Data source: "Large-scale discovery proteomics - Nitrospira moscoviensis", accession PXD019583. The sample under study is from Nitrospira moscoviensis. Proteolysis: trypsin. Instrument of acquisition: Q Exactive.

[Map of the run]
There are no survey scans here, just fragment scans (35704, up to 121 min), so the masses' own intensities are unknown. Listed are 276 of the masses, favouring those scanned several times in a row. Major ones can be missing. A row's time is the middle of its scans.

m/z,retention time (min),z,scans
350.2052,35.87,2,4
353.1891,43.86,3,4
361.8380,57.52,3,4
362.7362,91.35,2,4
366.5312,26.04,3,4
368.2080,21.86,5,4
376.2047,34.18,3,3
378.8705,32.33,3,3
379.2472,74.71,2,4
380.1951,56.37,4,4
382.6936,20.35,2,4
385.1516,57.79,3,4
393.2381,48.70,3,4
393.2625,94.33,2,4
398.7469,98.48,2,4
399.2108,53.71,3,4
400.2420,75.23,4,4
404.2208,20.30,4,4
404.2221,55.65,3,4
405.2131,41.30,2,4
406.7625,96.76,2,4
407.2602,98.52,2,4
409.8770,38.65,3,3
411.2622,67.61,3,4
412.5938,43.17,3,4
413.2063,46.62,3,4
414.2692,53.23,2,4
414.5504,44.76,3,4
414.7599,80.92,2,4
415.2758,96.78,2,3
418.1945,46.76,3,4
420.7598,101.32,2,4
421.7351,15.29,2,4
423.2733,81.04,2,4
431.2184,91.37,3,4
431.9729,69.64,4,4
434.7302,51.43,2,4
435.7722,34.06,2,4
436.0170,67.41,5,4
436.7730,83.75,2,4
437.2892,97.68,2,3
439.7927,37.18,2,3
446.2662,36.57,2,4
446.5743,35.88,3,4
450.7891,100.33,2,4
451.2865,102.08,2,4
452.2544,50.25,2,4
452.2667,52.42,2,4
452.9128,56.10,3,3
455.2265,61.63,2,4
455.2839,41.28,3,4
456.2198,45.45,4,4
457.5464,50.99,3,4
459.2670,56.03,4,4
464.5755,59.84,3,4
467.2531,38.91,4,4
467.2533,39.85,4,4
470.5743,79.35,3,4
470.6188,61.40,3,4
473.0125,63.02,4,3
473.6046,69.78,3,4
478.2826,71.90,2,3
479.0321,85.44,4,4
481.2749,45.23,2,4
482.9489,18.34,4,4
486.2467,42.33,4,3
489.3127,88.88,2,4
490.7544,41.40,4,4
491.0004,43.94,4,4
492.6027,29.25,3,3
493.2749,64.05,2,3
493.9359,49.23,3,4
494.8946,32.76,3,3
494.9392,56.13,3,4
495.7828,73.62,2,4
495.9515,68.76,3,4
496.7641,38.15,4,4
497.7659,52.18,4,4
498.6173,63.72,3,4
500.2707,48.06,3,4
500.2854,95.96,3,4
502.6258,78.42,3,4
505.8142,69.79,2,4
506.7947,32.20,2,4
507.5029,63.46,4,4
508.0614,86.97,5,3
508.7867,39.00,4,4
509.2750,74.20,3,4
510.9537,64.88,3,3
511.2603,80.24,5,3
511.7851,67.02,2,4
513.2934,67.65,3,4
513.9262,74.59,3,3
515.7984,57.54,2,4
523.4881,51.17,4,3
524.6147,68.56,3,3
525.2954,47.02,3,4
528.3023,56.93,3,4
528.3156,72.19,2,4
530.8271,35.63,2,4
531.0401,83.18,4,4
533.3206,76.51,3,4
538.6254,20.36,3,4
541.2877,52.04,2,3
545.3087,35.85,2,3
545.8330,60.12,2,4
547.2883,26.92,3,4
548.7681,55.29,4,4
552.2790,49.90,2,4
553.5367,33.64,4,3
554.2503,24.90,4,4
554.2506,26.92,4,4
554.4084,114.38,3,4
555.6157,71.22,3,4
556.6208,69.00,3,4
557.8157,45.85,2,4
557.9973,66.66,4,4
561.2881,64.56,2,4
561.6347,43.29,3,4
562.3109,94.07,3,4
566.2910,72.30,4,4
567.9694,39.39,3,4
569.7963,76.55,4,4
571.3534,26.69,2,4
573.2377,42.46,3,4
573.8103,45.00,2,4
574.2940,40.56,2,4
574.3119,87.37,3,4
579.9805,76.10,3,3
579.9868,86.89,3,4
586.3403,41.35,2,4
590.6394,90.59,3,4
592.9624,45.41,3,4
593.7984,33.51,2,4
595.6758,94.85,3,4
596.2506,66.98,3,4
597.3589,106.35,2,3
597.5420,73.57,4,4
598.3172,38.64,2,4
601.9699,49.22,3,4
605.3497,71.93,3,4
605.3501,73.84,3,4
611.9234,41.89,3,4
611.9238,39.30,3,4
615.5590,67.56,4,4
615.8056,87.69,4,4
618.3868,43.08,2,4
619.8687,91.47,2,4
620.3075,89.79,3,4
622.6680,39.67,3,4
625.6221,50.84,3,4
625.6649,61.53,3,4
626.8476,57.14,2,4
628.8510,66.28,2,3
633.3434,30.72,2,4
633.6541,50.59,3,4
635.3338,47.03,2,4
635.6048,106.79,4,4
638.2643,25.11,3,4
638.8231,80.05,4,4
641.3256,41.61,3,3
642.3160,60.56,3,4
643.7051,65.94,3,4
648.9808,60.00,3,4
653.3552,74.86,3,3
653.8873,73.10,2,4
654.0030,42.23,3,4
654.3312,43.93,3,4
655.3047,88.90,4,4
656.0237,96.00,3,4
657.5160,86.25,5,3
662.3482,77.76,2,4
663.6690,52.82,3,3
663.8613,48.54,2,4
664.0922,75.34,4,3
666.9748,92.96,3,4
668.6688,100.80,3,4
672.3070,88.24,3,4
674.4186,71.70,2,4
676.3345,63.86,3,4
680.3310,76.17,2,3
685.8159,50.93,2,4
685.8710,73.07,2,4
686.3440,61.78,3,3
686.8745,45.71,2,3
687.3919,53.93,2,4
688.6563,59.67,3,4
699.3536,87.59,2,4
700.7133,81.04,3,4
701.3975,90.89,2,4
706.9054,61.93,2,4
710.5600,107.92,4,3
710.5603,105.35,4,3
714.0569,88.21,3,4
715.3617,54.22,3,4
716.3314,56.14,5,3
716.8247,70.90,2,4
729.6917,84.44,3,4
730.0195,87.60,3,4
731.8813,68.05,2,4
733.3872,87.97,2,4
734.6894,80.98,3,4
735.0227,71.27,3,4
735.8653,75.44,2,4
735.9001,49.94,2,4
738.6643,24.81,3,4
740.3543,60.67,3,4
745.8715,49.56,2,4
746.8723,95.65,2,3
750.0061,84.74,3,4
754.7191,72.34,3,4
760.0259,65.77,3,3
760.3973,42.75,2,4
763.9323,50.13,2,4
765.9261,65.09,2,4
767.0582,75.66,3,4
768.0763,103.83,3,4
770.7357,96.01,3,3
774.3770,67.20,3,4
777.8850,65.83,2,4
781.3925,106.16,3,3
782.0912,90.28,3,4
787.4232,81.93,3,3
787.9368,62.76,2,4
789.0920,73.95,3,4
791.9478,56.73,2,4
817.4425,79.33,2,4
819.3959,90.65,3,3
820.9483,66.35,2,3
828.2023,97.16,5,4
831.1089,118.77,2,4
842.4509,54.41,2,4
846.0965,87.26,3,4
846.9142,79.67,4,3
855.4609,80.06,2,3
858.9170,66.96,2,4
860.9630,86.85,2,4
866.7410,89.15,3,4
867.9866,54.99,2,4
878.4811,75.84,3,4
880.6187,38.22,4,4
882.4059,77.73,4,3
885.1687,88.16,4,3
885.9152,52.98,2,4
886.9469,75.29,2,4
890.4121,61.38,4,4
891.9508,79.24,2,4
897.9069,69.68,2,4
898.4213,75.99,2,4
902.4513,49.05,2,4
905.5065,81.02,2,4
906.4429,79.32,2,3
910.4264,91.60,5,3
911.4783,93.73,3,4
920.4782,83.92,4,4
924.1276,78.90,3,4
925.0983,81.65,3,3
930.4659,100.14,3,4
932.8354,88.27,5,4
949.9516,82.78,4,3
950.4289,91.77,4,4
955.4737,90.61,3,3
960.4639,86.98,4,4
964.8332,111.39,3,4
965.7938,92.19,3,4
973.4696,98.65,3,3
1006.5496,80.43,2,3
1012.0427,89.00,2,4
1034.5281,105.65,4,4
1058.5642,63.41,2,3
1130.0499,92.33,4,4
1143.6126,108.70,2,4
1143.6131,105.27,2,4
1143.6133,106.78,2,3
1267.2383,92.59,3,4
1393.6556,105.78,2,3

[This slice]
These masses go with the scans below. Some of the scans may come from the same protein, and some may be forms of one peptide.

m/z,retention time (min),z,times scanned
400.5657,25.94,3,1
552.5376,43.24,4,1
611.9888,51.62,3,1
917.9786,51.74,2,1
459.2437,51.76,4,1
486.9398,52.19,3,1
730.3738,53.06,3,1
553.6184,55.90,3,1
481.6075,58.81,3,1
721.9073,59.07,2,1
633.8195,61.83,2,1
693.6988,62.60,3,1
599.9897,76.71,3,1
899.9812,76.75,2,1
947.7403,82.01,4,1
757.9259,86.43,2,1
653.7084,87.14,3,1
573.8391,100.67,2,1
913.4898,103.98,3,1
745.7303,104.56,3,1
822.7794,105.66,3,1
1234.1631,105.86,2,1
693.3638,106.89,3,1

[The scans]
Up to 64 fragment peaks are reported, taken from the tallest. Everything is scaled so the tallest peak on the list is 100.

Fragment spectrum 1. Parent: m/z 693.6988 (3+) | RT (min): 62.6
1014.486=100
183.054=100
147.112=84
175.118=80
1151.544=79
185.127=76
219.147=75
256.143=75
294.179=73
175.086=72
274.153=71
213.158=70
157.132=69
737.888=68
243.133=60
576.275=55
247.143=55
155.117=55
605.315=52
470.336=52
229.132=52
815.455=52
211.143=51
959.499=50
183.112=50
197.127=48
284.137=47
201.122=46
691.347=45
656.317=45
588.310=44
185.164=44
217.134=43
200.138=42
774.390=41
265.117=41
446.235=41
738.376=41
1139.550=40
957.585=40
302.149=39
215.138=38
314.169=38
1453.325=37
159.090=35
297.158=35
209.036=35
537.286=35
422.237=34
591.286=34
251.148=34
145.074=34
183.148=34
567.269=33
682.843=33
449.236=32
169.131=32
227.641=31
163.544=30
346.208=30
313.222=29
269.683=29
Best candidate: KAIEYPLLHSETFQQFK
Confidence: 98%
Close rivals: none
From: Putative ATPase, AAA family (NITMOv2_0800, A0A0K2G8G9)
Explained peaks: 147.112 -> y1, 183.112 -> b2-NH3, 200.138 -> b2, 294.179 -> y2, 313.222 -> b3, 314.169 -> int AIE, 422.237 -> y3, 567.269 -> y9-H2O²⁺, 576.275 -> y9²⁺, 737.888 -> y12²⁺, 815.455 -> b7, 1014.486 -> y8, 1151.544 -> y9

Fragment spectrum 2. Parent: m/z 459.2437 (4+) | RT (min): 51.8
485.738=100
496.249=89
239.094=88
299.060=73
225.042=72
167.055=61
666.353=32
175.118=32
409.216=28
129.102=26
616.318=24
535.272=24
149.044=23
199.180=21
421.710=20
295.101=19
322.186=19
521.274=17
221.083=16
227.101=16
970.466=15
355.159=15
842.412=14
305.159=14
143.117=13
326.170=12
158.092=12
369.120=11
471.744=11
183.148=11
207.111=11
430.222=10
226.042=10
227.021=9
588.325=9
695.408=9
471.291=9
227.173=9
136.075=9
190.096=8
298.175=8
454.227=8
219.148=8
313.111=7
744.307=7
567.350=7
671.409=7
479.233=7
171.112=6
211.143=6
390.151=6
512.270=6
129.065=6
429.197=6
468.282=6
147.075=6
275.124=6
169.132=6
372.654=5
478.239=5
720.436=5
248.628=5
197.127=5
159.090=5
Best candidate: LLDHHPEQVVGISSFR
Confidence: 99%
Close rivals: none
From: Putative ATPase, AAA family (NITMOv2_0800, A0A0K2G8G9)
Explained peaks: 143.117 -> int GI-CO, 158.092 -> y1-NH3, 171.112 -> int GI, 175.118 -> y1, 199.180 -> a2, 227.101 -> int PE, 227.173 -> b2, 248.628 -> y4²⁺, 275.124 -> int HH, 305.159 -> y2-NH3, 322.186 -> y2, 355.159 -> int PEQ, 390.151 -> int DHH, 409.216 -> y3, 421.710 -> b7²⁺, 454.227 -> int PEQV, 478.239 -> y4-H2O, 485.738 -> b8²⁺, 496.249 -> y4, 535.272 -> b9²⁺, 588.325 -> a5, 616.318 -> b5, 666.353 -> y6, 842.412 -> b7, 970.466 -> b8

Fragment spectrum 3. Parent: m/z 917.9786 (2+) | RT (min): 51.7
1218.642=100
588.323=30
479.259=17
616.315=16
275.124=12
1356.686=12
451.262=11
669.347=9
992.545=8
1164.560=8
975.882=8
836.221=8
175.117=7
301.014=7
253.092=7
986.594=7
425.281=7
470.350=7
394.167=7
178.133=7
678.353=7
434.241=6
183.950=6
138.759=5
Best candidate: LLDHHPEQVVGISSFR isolated at M+1
Confidence: 90%
Close rivals: none
From: Putative ATPase, AAA family (NITMOv2_0800, A0A0K2G8G9)
Explained peaks: 175.117 -> y1, 253.092 -> int DH, 275.124 -> int HH, 451.262 -> a4, 479.259 -> b4, 588.323 -> a5, 616.315 -> b5, 669.347 -> y12-H2O²⁺, 678.353 -> y12²⁺, 992.545 -> y9, 1218.642 -> y11

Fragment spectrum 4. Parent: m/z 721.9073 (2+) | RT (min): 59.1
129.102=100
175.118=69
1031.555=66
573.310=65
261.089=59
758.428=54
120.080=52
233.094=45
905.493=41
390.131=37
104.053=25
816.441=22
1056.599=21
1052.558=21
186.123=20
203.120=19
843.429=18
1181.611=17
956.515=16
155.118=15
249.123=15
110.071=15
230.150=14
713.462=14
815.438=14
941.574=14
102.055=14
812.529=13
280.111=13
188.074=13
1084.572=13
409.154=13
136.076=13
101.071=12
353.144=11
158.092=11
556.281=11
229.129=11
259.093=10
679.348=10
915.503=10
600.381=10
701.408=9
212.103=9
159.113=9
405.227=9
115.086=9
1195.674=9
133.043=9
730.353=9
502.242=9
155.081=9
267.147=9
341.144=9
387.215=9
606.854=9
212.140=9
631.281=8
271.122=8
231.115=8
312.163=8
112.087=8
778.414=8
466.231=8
Best candidate: VMRDEVLLQLAR
Confidence: 99%
Close rivals: none
From: Ribonuclease D (rnd, A0A0K2GC38)
Explained peaks: 101.071 -> imm(Q), 102.055 -> imm(E), 104.053 -> imm(M), 112.087 -> imm(R-NH3), 158.092 -> y1-NH3, 175.118 -> y1, 203.120 -> a2, 229.129 -> y2-NH3, 231.115 -> b2, 387.215 -> b3, 502.242 -> b4, 600.381 -> y5, 606.854 -> y10²⁺, 631.281 -> b5, 713.462 -> y6, 730.353 -> b6, 812.529 -> y7, 815.438 -> a7, 843.429 -> b7, 941.574 -> y8, 956.515 -> b8, 1056.599 -> y9, 1084.572 -> b9, 1195.674 -> y10-NH3
Probable co-eluting peptide: MEEFFGKPFGPR, 2+, precursor 721.34. Ions: 261.089 -> b2, 390.131 -> b3, 573.310 -> y5, 701.408 -> y6, 758.428 -> y7, 905.493 -> y8, 1052.558 -> y9, 1181.611 -> y10

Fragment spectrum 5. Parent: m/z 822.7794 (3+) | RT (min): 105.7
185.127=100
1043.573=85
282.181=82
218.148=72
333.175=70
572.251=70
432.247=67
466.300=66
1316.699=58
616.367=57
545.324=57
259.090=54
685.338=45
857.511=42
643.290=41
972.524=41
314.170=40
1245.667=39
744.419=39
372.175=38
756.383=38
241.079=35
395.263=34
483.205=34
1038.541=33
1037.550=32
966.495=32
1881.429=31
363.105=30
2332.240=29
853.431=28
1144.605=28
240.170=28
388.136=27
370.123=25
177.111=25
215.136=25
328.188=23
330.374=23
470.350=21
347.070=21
Best candidate: ALEEEIAPALLATTADLQALVDAK
Confidence: 99%
Close rivals: none
From: Ribonuclease D (rnd, A0A0K2GC38)
Explained peaks: 185.127 -> b2, 218.148 -> y2, 241.079 -> int EE-H2O, 259.090 -> int EE, 282.181 -> int IAP, 314.170 -> b3, 328.188 -> int LVD, 333.175 -> y3, 370.123 -> int EEE-H2O, 372.175 -> int LEE, 388.136 -> int EEE, 395.263 -> int PALL, 432.247 -> y4, 466.300 -> int PALLA, 545.324 -> y5, 572.251 -> b5, 616.367 -> y6, 685.338 -> b6, 744.419 -> y7, 756.383 -> b7, 853.431 -> b8, 857.511 -> y8, 972.524 -> y9, 1037.550 -> b10, 1043.573 -> y10, 1144.605 -> y11, 1245.667 -> y12, 1316.699 -> y13

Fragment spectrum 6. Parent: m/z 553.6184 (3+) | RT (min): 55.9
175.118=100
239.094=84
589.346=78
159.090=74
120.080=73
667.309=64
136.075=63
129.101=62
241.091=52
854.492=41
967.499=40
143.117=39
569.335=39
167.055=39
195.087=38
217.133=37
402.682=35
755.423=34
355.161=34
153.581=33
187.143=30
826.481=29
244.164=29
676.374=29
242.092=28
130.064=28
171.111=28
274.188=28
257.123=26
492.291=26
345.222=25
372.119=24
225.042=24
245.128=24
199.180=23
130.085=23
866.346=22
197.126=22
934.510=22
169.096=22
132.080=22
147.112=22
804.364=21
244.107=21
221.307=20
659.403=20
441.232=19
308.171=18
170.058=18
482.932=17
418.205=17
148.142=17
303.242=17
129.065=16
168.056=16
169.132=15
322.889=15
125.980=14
Best candidate: LGRLEWVHEEFSR isolated at M+1
Confidence: 99%
Close rivals: none
From: Ribonuclease D (rnd, A0A0K2GC38)
Explained peaks: 120.080 -> imm(F), 143.117 -> a2, 159.090 -> imm(W), 171.111 -> b2, 175.118 -> y1, 245.128 -> y2-NH3, 402.682 -> y6²⁺, 569.335 -> b5, 667.309 -> y5, 755.423 -> b6, 804.364 -> y6, 854.492 -> b7

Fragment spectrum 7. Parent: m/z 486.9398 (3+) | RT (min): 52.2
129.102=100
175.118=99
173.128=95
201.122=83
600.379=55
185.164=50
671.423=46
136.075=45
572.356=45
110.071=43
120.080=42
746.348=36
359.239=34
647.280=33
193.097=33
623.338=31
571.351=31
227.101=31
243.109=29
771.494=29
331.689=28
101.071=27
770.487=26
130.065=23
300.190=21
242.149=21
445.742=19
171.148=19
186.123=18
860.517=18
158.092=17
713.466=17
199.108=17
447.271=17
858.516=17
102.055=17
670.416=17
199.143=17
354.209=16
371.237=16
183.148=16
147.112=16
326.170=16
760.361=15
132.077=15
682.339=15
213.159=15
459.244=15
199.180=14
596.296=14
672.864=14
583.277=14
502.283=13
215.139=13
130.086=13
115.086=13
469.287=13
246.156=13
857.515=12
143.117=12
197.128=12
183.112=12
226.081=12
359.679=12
Compared with scan 4, the neutral mass is about 16.00 Da heavier. Shared peaks include that scan's y1, y5 and y6. Moved by the same mass: scan 4's b5 to 647.280, b6 to 746.348.
Best candidate: VM(ox)RDEVLLQLAR
Confidence: 99%
Close rivals: none
From: Ribonuclease D (rnd, A0A0K2GC38)
Explained peaks: 101.071 -> imm(Q), 102.055 -> imm(E), 158.092 -> y1-NH3, 175.118 -> y1, 183.112 -> b2-CH4SO, 246.156 -> y2, 359.239 -> y3, 469.287 -> y4-H2O, 600.379 -> y5, 647.280 -> b5, 713.466 -> y6, 746.348 -> b6

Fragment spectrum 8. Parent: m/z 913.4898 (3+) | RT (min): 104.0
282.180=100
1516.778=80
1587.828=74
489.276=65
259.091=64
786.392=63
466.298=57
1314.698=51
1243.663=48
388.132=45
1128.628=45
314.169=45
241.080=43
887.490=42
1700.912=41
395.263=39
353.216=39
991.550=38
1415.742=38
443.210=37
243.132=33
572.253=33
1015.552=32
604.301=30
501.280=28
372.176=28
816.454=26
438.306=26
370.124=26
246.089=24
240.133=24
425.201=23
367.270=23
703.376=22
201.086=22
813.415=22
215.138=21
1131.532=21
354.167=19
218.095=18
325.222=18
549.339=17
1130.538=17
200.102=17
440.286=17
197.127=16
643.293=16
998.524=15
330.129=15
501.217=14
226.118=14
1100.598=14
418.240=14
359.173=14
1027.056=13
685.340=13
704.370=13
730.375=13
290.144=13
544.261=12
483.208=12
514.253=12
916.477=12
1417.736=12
Best candidate: ALEEEIAPALLATTADLQALVDAKDR isolated at M+1
Confidence: 99%
Close rivals: none
From: Ribonuclease D (rnd, A0A0K2GC38)
Explained peaks: 200.102 -> int QA, 215.138 -> int LE-CO, 240.133 -> int APA, 241.080 -> int EE-H2O, 243.132 -> int LE, 259.091 -> int EE, 282.180 -> int IAP, 290.144 -> y2, 314.169 -> b3, 353.216 -> int IAPA, 354.167 -> int LEE-H2O, 370.124 -> int EEE-H2O, 372.176 -> int LEE, 388.132 -> int EEE, 395.263 -> int PALL, 418.240 -> y3, 425.201 -> b4-H2O, 443.210 -> b4, 466.298 -> int PALLA, 489.276 -> y4, 501.217 -> int LEEE, 544.261 -> a5, 572.253 -> b5, 604.301 -> y5, 685.340 -> b6, 703.376 -> y6, 816.454 -> y7, 887.490 -> y8, 991.550 -> y19²⁺, 998.524 -> y9-NH3, 1015.552 -> y9, 1027.056 -> y20²⁺, 1128.628 -> y10, 1243.663 -> y11, 1314.698 -> y12, 1415.742 -> y13, 1516.778 -> y14, 1587.828 -> y15, 1700.912 -> y16

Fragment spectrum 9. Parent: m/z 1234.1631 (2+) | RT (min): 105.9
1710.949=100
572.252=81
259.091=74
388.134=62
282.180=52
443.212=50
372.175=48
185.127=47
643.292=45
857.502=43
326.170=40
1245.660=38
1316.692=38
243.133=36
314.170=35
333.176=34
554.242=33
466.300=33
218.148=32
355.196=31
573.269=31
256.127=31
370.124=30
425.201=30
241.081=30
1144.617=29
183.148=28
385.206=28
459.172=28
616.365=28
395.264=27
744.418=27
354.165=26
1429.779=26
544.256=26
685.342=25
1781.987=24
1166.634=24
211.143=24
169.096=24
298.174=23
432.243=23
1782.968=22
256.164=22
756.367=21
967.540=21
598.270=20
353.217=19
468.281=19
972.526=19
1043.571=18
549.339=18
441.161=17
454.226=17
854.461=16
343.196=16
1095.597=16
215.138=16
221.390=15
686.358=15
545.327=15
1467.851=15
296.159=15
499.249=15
Best candidate: ALEEEIAPALLATTADLQALVDAK isolated at M+1
Confidence: 99%
Close rivals: none
From: Ribonuclease D (rnd, A0A0K2GC38)
Explained peaks: 169.096 -> int AP, 185.127 -> b2, 215.138 -> int LE-CO, 218.148 -> y2, 241.081 -> int EE-H2O, 243.133 -> int LE, 259.091 -> int EE, 282.180 -> int IAP, 296.159 -> b3-H2O, 314.170 -> b3, 333.176 -> y3, 353.217 -> int IAPA, 354.165 -> int LEE-H2O, 370.124 -> int EEE-H2O, 372.175 -> int LEE, 388.134 -> int EEE, 395.264 -> int PALL, 425.201 -> b4-H2O, 432.243 -> y4, 443.212 -> b4, 466.300 -> int PALLA, 544.256 -> a5, 545.327 -> y5, 554.242 -> b5-H2O, 572.252 -> b5, 616.365 -> y6, 685.342 -> b6, 744.418 -> y7, 756.367 -> b7, 857.502 -> y8, 972.526 -> y9, 1043.571 -> y10, 1144.617 -> y11, 1245.660 -> y12, 1316.692 -> y13, 1429.779 -> y14, 1710.949 -> y17, 1781.987 -> y18

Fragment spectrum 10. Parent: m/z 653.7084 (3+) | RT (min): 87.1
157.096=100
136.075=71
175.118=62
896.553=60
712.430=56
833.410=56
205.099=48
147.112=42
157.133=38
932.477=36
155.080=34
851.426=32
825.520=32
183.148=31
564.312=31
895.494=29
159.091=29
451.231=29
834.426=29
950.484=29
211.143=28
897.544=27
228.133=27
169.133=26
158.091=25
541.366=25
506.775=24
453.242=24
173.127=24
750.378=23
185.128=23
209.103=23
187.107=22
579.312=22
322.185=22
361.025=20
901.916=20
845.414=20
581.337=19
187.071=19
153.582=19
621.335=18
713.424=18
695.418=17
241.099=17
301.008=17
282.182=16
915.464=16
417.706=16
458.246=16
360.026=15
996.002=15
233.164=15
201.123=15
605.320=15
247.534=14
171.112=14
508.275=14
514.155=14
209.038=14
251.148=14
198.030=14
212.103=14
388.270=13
Best candidate: AHLEIGETVIAIGNPLALK
Confidence: 99%
Close rivals: none
From: Trypsin-like serine peptidase, S1C (NITMOv2_0373, A0A0K2G7G1)
Explained peaks: 147.112 -> y1, 209.103 -> b2, 282.182 -> int PLA, 322.185 -> b3, 451.231 -> b4, 541.366 -> y5, 564.312 -> b5, 621.335 -> b6, 695.418 -> y7-NH3, 712.430 -> y7, 750.378 -> b7, 825.520 -> y8, 833.410 -> b8-H2O, 851.426 -> b8, 896.553 -> y9, 932.477 -> b9-H2O, 950.484 -> b9

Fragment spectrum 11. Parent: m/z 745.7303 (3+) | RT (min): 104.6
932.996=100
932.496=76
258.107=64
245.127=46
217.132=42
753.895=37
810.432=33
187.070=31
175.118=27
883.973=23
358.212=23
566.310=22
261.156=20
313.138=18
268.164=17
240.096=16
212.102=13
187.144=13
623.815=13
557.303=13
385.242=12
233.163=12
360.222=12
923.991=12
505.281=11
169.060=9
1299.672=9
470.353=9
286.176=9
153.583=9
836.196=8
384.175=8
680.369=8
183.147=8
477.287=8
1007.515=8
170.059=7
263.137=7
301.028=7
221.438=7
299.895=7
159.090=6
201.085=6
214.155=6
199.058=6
Best candidate: EGALPFIFIDEAESILGTRR isolated at M+1
Confidence: 99%
Close rivals: none
From: Putative ATPase, AAA family (NITMOv2_0800, A0A0K2G8G9)
Explained peaks: 169.060 -> b2-H2O, 175.118 -> y1, 187.070 -> b2, 201.085 -> int EA, 217.132 -> int PF-CO, 233.163 -> int FI-CO, 240.096 -> b3-H2O, 245.127 -> int PF, 258.107 -> b3, 261.156 -> int FI, 358.212 -> int LPF, 385.242 -> int ILGT, 505.281 -> int PFIF, 557.303 -> y10-H2O²⁺, 566.310 -> y10²⁺, 623.815 -> y11²⁺, 680.369 -> y12²⁺, 753.895 -> y13²⁺, 810.432 -> y14²⁺, 883.973 -> y15²⁺, 923.991 -> y16-NH3²⁺, 932.496 -> y16²⁺, 932.996 -> y16²⁺ isotope

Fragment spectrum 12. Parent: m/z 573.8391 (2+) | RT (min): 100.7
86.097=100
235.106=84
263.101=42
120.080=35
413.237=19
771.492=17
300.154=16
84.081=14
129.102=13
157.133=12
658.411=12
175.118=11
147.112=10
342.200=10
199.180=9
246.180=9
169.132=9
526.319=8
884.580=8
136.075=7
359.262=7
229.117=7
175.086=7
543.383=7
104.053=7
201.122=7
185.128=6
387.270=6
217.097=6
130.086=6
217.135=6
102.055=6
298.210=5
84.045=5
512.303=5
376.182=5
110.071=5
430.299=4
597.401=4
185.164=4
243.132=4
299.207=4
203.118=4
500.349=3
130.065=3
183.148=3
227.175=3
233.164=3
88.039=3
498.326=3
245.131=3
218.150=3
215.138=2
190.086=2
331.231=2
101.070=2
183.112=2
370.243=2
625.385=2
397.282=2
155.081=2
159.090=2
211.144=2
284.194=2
Best candidate: DFLLDLALVK
Confidence: 99%
Close rivals: none
From: Trypsin-like serine peptidase, S1C (NITMOv2_0373, A0A0K2G7G1)
Explained peaks: 84.081 -> imm(K-NH3), 86.097 -> imm(L/I), 88.039 -> a1, 120.080 -> imm(F), 129.102 -> y1-H2O, 130.086 -> y1-NH3, 147.112 -> y1, 157.133 -> int LA-CO, 185.128 -> int LA, 199.180 -> int LL-CO, 201.122 -> int LD-CO, 227.175 -> int LL, 229.117 -> int LD, 235.106 -> a2, 246.180 -> y2, 263.101 -> b2, 284.194 -> int ALV, 298.210 -> int LAL, 300.154 -> int DLA, 342.200 -> int LLD, 359.262 -> y3, 376.182 -> b3, 413.237 -> int LDLA, 430.299 -> y4, 543.383 -> y5, 658.411 -> y6, 771.492 -> y7, 884.580 -> y8

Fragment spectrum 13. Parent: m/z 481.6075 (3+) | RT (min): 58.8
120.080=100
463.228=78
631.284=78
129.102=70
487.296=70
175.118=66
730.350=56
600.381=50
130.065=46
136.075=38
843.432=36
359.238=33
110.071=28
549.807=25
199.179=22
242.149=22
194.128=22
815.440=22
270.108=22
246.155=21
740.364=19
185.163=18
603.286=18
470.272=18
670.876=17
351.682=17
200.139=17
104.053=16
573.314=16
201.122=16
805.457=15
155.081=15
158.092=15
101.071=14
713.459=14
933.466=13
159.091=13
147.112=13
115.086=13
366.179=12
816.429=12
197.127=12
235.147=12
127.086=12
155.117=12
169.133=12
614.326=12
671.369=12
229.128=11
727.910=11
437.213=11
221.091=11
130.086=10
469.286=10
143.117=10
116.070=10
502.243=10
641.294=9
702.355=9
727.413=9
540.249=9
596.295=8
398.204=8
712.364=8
The same neutral mass as scan 4, in a different charge state and at about the same time. The peaks in common include scan 4's b4, b5, b6, b7, y1, y5 and y6.
Best candidate: VMRDEVLLQLAR
Confidence: 99%
Close rivals: none
From: Ribonuclease D (rnd, A0A0K2GC38)
Explained peaks: 101.071 -> imm(Q), 104.053 -> imm(M), 158.092 -> y1-NH3, 175.118 -> y1, 229.128 -> y2-NH3, 246.155 -> y2, 359.238 -> y3, 469.286 -> y4-H2O, 470.272 -> y4-NH3, 487.296 -> y4, 502.243 -> b4, 600.381 -> y5, 603.286 -> a5, 631.284 -> b5, 702.355 -> a6, 713.459 -> y6, 730.350 -> b6, 815.440 -> a7, 843.432 -> b7

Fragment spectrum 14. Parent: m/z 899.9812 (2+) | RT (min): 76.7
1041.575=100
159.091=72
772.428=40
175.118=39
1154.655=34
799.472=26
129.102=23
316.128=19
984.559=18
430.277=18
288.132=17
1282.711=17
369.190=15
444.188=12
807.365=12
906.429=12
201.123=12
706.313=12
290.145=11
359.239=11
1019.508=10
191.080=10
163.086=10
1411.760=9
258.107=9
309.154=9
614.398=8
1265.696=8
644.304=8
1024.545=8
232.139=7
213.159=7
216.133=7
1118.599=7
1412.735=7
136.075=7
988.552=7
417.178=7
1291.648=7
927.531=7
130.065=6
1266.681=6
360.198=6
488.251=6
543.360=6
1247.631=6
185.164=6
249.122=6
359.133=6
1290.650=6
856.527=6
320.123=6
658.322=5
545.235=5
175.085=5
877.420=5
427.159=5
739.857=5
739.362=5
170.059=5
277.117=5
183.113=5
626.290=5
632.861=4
Best candidate: VTWEQIGGQGQAIAAIR isolated at M+1
Confidence: 99%
Close rivals: none
From: Putative ATPase, AAA family (NITMOv2_0800, A0A0K2G8G9)
Explained peaks: 159.091 -> imm(W), 175.118 -> y1, 183.113 -> b2-H2O, 201.123 -> b2, 258.107 -> int EQ, 288.132 -> int TW, 316.128 -> int WE, 359.239 -> y3, 369.190 -> b3-H2O, 417.178 -> int TWE, 430.277 -> y4, 444.188 -> int WEQ, 543.360 -> y5, 545.235 -> int TWEQ, 614.398 -> y6, 626.290 -> b5-H2O, 644.304 -> b5, 799.472 -> y8, 927.531 -> y9, 984.559 -> y10, 1024.545 -> y11-NH3, 1041.575 -> y11, 1154.655 -> y12, 1265.696 -> y13-NH3, 1282.711 -> y13, 1411.760 -> y14

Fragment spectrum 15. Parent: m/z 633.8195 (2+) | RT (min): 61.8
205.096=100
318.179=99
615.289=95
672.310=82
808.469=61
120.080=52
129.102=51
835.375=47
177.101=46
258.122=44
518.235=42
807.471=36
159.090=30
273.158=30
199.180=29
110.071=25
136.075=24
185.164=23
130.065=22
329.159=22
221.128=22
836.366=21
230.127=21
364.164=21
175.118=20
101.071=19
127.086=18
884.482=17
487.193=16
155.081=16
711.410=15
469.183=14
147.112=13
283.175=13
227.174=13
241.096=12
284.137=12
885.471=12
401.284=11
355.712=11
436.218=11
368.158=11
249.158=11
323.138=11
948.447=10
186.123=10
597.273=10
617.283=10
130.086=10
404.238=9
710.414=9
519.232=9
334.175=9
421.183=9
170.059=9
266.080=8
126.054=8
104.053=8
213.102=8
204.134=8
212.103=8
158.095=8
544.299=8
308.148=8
Best candidate: GFLLYGPPGC(cam)GK isolated at M+1
Confidence: 99%
Close rivals: none
From: Putative ATPase, AAA family (NITMOv2_0800, A0A0K2G8G9)
Explained peaks: 120.080 -> imm(F), 127.086 -> int GP-CO, 129.102 -> y1-H2O, 130.086 -> y1-NH3, 136.075 -> imm(Y), 147.112 -> y1, 155.081 -> int GP, 177.101 -> a2, 186.123 -> y2-H2O, 199.180 -> int LL-CO, 204.134 -> y2, 205.096 -> b2, 227.174 -> int LL, 308.148 -> y6²⁺, 318.179 -> b3, 334.175 -> int LYG, 364.164 -> y3, 421.183 -> y4, 469.183 -> int PPGC(cam)G, 518.235 -> y5, 615.289 -> y6, 672.310 -> y7, 835.375 -> y8, 948.447 -> y9

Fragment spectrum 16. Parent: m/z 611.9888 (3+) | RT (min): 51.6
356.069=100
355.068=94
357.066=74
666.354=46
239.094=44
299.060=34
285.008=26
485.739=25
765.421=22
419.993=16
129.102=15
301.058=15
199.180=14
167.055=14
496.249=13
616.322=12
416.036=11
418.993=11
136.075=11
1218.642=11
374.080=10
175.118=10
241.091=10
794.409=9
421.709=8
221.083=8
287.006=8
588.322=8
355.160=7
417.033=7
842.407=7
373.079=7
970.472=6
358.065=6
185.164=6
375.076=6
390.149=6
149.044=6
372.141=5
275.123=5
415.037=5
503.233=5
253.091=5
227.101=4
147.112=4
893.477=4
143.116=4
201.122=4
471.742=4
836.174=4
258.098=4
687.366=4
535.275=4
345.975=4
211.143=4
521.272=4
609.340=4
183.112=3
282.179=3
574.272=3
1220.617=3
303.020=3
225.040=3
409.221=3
Same neutral mass as scan 2, in a different charge state and at about the same time. The peaks in common include that scan's b7²⁺, b8, b8²⁺, b9²⁺, y1, y3, y4 and y6.
Best candidate: LLDHHPEQVVGISSFR
Confidence: 99%
Close rivals: none
From: Putative ATPase, AAA family (NITMOv2_0800, A0A0K2G8G9)
Explained peaks: 175.118 -> y1, 199.180 -> a2, 355.160 -> int PEQ, 390.149 -> int DHH, 409.221 -> y3, 421.709 -> b7²⁺, 485.739 -> b8²⁺, 496.249 -> y4, 503.233 -> int LDHH, 535.275 -> b9²⁺, 588.322 -> a5, 609.340 -> y5, 616.322 -> b5, 666.354 -> y6, 765.421 -> y7, 842.407 -> b7, 970.472 -> b8, 1218.642 -> y11

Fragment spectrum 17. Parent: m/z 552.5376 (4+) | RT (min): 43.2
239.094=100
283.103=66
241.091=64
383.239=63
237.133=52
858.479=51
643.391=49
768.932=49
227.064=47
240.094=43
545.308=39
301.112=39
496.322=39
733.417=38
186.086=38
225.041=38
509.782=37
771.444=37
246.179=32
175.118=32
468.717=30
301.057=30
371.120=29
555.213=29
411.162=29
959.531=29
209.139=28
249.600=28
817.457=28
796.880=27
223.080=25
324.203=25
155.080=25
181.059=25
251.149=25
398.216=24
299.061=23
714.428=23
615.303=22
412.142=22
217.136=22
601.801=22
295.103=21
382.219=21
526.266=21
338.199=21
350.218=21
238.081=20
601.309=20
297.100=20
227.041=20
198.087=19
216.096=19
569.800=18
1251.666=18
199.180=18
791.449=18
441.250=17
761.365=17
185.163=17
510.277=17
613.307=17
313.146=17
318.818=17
Best candidate: QDGQSGPAGRPPVTSGAFLHVK isolated at M+1
Confidence: 99%
Close rivals: none
From: Putative ATPase, AAA family (NITMOv2_0800, A0A0K2G8G9)
Explained peaks: 155.080 -> int GP, 186.086 -> int GQ, 209.139 -> int HV-CO, 216.096 -> a2, 227.064 -> b2-NH3, 237.133 -> int HV, 246.179 -> y2, 251.149 -> int LH, 283.103 -> b3-H2O, 301.112 -> b3, 350.218 -> int LHV, 382.219 -> int PAGR, 383.239 -> y3, 398.216 -> int FLH, 411.162 -> b4-H2O, 412.142 -> b4-NH3, 468.717 -> b10-H2O²⁺, 496.322 -> y4, 545.308 -> y16³⁺, 555.213 -> b6-H2O, 615.303 -> b13-H2O²⁺, 643.391 -> y5, 714.428 -> y6, 733.417 -> y14²⁺, 768.932 -> y15²⁺, 771.444 -> y7, 817.457 -> y16²⁺, 858.479 -> y8, 959.531 -> y9

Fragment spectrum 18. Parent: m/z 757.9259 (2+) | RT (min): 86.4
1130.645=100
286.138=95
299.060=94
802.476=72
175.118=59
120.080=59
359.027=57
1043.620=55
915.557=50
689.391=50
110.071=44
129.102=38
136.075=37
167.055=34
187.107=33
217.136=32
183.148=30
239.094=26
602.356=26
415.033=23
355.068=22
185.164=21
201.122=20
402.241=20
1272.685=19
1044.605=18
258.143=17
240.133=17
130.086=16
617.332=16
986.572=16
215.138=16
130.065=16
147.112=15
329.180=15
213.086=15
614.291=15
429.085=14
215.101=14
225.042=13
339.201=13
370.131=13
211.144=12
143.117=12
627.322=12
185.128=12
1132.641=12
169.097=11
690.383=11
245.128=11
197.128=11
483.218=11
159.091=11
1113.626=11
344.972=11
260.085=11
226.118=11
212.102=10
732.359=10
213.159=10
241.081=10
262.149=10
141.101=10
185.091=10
Best candidate: GDLVSGAILSSIVQR
Confidence: 99%
Close rivals: none
From: Putative ATPase, AAA family (NITMOv2_0800, A0A0K2G8G9)
Explained peaks: 175.118 -> y1, 258.143 -> a3, 286.138 -> b3, 329.180 -> int SGAI, 402.241 -> y3, 602.356 -> y5, 689.391 -> y6, 802.476 -> y7, 915.557 -> y8, 1043.620 -> y10, 1113.626 -> b12, 1130.645 -> y11

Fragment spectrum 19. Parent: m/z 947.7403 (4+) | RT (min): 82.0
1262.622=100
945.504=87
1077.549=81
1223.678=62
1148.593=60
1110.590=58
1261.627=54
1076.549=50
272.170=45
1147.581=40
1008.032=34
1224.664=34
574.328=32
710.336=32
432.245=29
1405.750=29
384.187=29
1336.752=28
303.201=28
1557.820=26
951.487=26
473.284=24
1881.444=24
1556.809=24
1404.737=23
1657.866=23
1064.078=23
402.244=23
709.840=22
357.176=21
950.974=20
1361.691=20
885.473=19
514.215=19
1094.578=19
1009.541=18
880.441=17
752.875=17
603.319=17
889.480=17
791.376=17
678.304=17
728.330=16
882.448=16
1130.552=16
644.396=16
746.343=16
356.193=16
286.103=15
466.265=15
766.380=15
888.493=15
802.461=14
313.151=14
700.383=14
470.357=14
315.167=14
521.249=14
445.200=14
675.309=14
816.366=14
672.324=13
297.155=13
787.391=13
Best candidate: GAPASPLPHSAQSGSGSGIIIDQTGYILTNNHLVEGVK isolated at M+2
Confidence: 90%
Close rivals: none
From: Trypsin-like serine peptidase, S1C (NITMOv2_0373, A0A0K2G7G1)
Explained peaks: 297.155 -> b4, 303.201 -> y3, 315.167 -> int GSGI, 356.193 -> a5, 357.176 -> int IDQ, 384.187 -> b5, 432.245 -> y4, 466.265 -> int PASPL, 521.249 -> int PHSAQ, 603.319 -> int PLPHSA, 644.396 -> y6, 1009.541 -> y9, 1064.078 -> y19²⁺, 1110.590 -> y10, 1223.678 -> y11, 1336.752 -> y12, 1657.866 -> y15

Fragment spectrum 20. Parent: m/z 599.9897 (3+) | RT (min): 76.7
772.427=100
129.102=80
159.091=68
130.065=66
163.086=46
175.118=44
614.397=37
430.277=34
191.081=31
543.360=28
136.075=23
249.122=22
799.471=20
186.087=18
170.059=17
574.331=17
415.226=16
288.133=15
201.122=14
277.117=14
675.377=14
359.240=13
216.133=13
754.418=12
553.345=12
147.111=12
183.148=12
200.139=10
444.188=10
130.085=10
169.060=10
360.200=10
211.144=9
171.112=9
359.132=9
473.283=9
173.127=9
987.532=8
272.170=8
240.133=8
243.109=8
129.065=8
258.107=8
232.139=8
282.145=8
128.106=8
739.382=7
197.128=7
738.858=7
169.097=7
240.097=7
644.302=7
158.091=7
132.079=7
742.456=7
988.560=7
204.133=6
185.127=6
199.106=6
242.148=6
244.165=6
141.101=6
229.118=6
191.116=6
Best candidate: VTWEQIGGQGQAIAAIR
Confidence: 99%
Close rivals: none
From: Putative ATPase, AAA family (NITMOv2_0800, A0A0K2G8G9)
Explained peaks: 158.091 -> y1-NH3, 159.091 -> imm(W), 173.127 -> a2, 175.118 -> y1, 201.122 -> b2, 243.109 -> int GGQ, 359.240 -> y3, 430.277 -> y4, 444.188 -> int WEQ, 543.360 -> y5, 614.397 -> y6, 644.302 -> b5, 739.382 -> b6-H2O, 742.456 -> y7, 799.471 -> y8

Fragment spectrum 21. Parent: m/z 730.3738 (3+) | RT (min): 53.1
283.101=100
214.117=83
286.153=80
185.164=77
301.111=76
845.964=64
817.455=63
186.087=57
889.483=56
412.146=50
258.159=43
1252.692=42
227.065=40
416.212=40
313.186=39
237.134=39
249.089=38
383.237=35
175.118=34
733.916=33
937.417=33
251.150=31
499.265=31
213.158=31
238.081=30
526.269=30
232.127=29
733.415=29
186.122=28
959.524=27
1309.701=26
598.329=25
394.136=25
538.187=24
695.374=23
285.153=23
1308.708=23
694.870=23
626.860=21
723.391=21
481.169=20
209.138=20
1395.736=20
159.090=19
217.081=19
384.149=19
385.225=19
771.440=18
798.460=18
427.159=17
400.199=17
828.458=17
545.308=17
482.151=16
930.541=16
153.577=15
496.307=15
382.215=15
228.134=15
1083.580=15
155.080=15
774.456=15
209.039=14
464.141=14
Best candidate: (pyro)-QDGQSGPAGRPPVTSGAFLHVK
Confidence: 90%
Close rivals: none
From: Putative ATPase, AAA family (NITMOv2_0800, A0A0K2G8G9)
Explained peaks: 227.065 -> b2, 301.111 -> int DGQ, 382.215 -> int PAGR, 383.237 -> y3, 384.149 -> a4, 394.136 -> b4-H2O, 412.146 -> b4, 481.169 -> b5-H2O, 482.151 -> b5-NH3, 538.187 -> b6-H2O, 626.860 -> y12²⁺, 733.415 -> y14²⁺, 733.916 -> y14²⁺ isotope, 771.440 -> y7, 817.455 -> y16²⁺, 845.964 -> y17²⁺, 889.483 -> y18²⁺, 937.417 -> b10, 959.524 -> y9, 1252.692 -> y12

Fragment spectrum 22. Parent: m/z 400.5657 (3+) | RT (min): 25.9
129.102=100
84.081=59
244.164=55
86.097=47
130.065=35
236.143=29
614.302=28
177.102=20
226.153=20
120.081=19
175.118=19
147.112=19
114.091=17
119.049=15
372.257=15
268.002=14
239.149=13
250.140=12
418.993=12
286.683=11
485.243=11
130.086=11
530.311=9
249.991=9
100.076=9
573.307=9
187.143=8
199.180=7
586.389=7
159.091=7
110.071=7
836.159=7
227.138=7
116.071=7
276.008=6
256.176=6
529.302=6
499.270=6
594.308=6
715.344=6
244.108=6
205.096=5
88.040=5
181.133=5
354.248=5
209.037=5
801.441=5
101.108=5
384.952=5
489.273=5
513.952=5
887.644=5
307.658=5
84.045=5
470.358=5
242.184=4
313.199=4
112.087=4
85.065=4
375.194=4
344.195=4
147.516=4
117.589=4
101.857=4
Best candidate: VRGWDTLKPK
Confidence: 99%
Close rivals: none
From: Ribonuclease D (rnd, A0A0K2GC38)
Explained peaks: 84.081 -> imm(K-NH3), 86.097 -> imm(L/I), 88.040 -> imm(D), 101.108 -> imm(K), 112.087 -> imm(R-NH3), 120.081 -> b2-NH3²⁺, 129.102 -> y1-H2O, 130.086 -> y1-NH3, 147.112 -> y1, 159.091 -> imm(W), 226.153 -> y2-H2O, 227.138 -> y2-NH3, 239.149 -> b2-NH3, 244.164 -> y2, 250.140 -> b4²⁺, 256.176 -> b2, 307.658 -> b5²⁺, 313.199 -> b3, 354.248 -> y3-H2O, 372.257 -> y3, 499.270 -> b4, 586.389 -> y5, 614.302 -> b5, 715.344 -> b6

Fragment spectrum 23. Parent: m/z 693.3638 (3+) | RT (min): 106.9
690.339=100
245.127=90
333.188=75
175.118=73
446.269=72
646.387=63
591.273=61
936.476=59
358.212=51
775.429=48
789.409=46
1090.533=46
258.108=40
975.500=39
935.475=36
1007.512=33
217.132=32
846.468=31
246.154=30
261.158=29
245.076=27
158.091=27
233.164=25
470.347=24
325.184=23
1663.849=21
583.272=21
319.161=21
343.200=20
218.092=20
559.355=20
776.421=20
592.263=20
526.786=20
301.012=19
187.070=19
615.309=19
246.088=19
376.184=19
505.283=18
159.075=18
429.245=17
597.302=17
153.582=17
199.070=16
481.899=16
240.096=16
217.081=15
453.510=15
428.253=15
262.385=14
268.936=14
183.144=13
Best candidate: EGALPFIFIDEAESILGTR
Confidence: 99%
Close rivals: none
From: Putative ATPase, AAA family (NITMOv2_0800, A0A0K2G8G9)
Explained peaks: 158.091 -> y1-NH3, 159.075 -> a2, 175.118 -> y1, 187.070 -> b2, 240.096 -> b3-H2O, 258.108 -> b3, 333.188 -> y3, 358.212 -> int LPF, 376.184 -> int FID, 429.245 -> y4-NH3, 446.269 -> y4, 505.283 -> int PFIF, 559.355 -> y5, 597.302 -> b6-H2O, 615.309 -> b6, 646.387 -> y6, 775.429 -> y7, 846.468 -> y8, 975.500 -> y9, 1090.533 -> y10

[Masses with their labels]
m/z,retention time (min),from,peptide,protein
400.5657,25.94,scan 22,VRGWDTLKPK,rnd
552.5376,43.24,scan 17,QDGQSGPAGRPPVTSGAFLHVK isolated at M+1,"Putative ATPase, AAA family (A0A0K2G8G9)"
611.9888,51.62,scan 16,LLDHHPEQVVGISSFR,"Putative ATPase, AAA family (A0A0K2G8G9)"
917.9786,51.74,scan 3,LLDHHPEQVVGISSFR isolated at M+1,"Putative ATPase, AAA family (A0A0K2G8G9)"
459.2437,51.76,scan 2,LLDHHPEQVVGISSFR,"Putative ATPase, AAA family (A0A0K2G8G9)"
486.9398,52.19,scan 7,VM(ox)RDEVLLQLAR,rnd
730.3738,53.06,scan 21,(pyro)-QDGQSGPAGRPPVTSGAFLHVK,"Putative ATPase, AAA family (A0A0K2G8G9)"
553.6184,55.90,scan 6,LGRLEWVHEEFSR isolated at M+1,rnd
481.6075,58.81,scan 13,VMRDEVLLQLAR,rnd
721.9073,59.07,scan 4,VMRDEVLLQLAR,rnd
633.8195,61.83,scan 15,GFLLYGPPGC(cam)GK isolated at M+1,"Putative ATPase, AAA family (A0A0K2G8G9)"
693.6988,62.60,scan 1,KAIEYPLLHSETFQQFK,"Putative ATPase, AAA family (A0A0K2G8G9)"
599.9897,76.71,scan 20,VTWEQIGGQGQAIAAIR,"Putative ATPase, AAA family (A0A0K2G8G9)"
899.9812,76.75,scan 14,VTWEQIGGQGQAIAAIR isolated at M+1,"Putative ATPase, AAA family (A0A0K2G8G9)"
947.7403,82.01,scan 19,GAPASPLPHSAQSGSGSGIIIDQTGYILTNNHLVEGVK isolated at M+2,"Trypsin-like serine peptidase, S1C (A0A0K2G7G1)"
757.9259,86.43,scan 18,GDLVSGAILSSIVQR,"Putative ATPase, AAA family (A0A0K2G8G9)"
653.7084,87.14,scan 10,AHLEIGETVIAIGNPLALK,"Trypsin-like serine peptidase, S1C (A0A0K2G7G1)"
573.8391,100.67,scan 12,DFLLDLALVK,"Trypsin-like serine peptidase, S1C (A0A0K2G7G1)"
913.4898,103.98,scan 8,ALEEEIAPALLATTADLQALVDAKDR isolated at M+1,rnd
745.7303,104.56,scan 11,EGALPFIFIDEAESILGTRR isolated at M+1,"Putative ATPase, AAA family (A0A0K2G8G9)"
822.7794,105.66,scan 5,ALEEEIAPALLATTADLQALVDAK,rnd
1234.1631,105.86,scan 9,ALEEEIAPALLATTADLQALVDAK isolated at M+1,rnd
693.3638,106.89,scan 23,EGALPFIFIDEAESILGTR,"Putative ATPase, AAA family (A0A0K2G8G9)"

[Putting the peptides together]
- Scans 1, 2, 3, 11, 14, 15, 16, 17, 18, 20, 21 and 23: 8 peptides of Putative ATPase, AAA family (NITMOv2_0800, A0A0K2G8G9). These scans cover residues 221-254, 260-271, 291-312, 341-360, 490-504 and 553-568 of its 582 residues.
- Scans 4, 5, 6, 7, 8, 9, 13 and 22: 5 peptides of Ribonuclease D (rnd, A0A0K2GC38). These scans cover residues 178-190, 209-218, 244-255 and 325-350 of its 396 residues.
- Scans 10, 12 and 19: 3 peptides of Trypsin-like serine peptidase, S1C (NITMOv2_0373, A0A0K2G7G1). These scans cover residues 43-80, 100-109 and 124-142 of its 331 residues.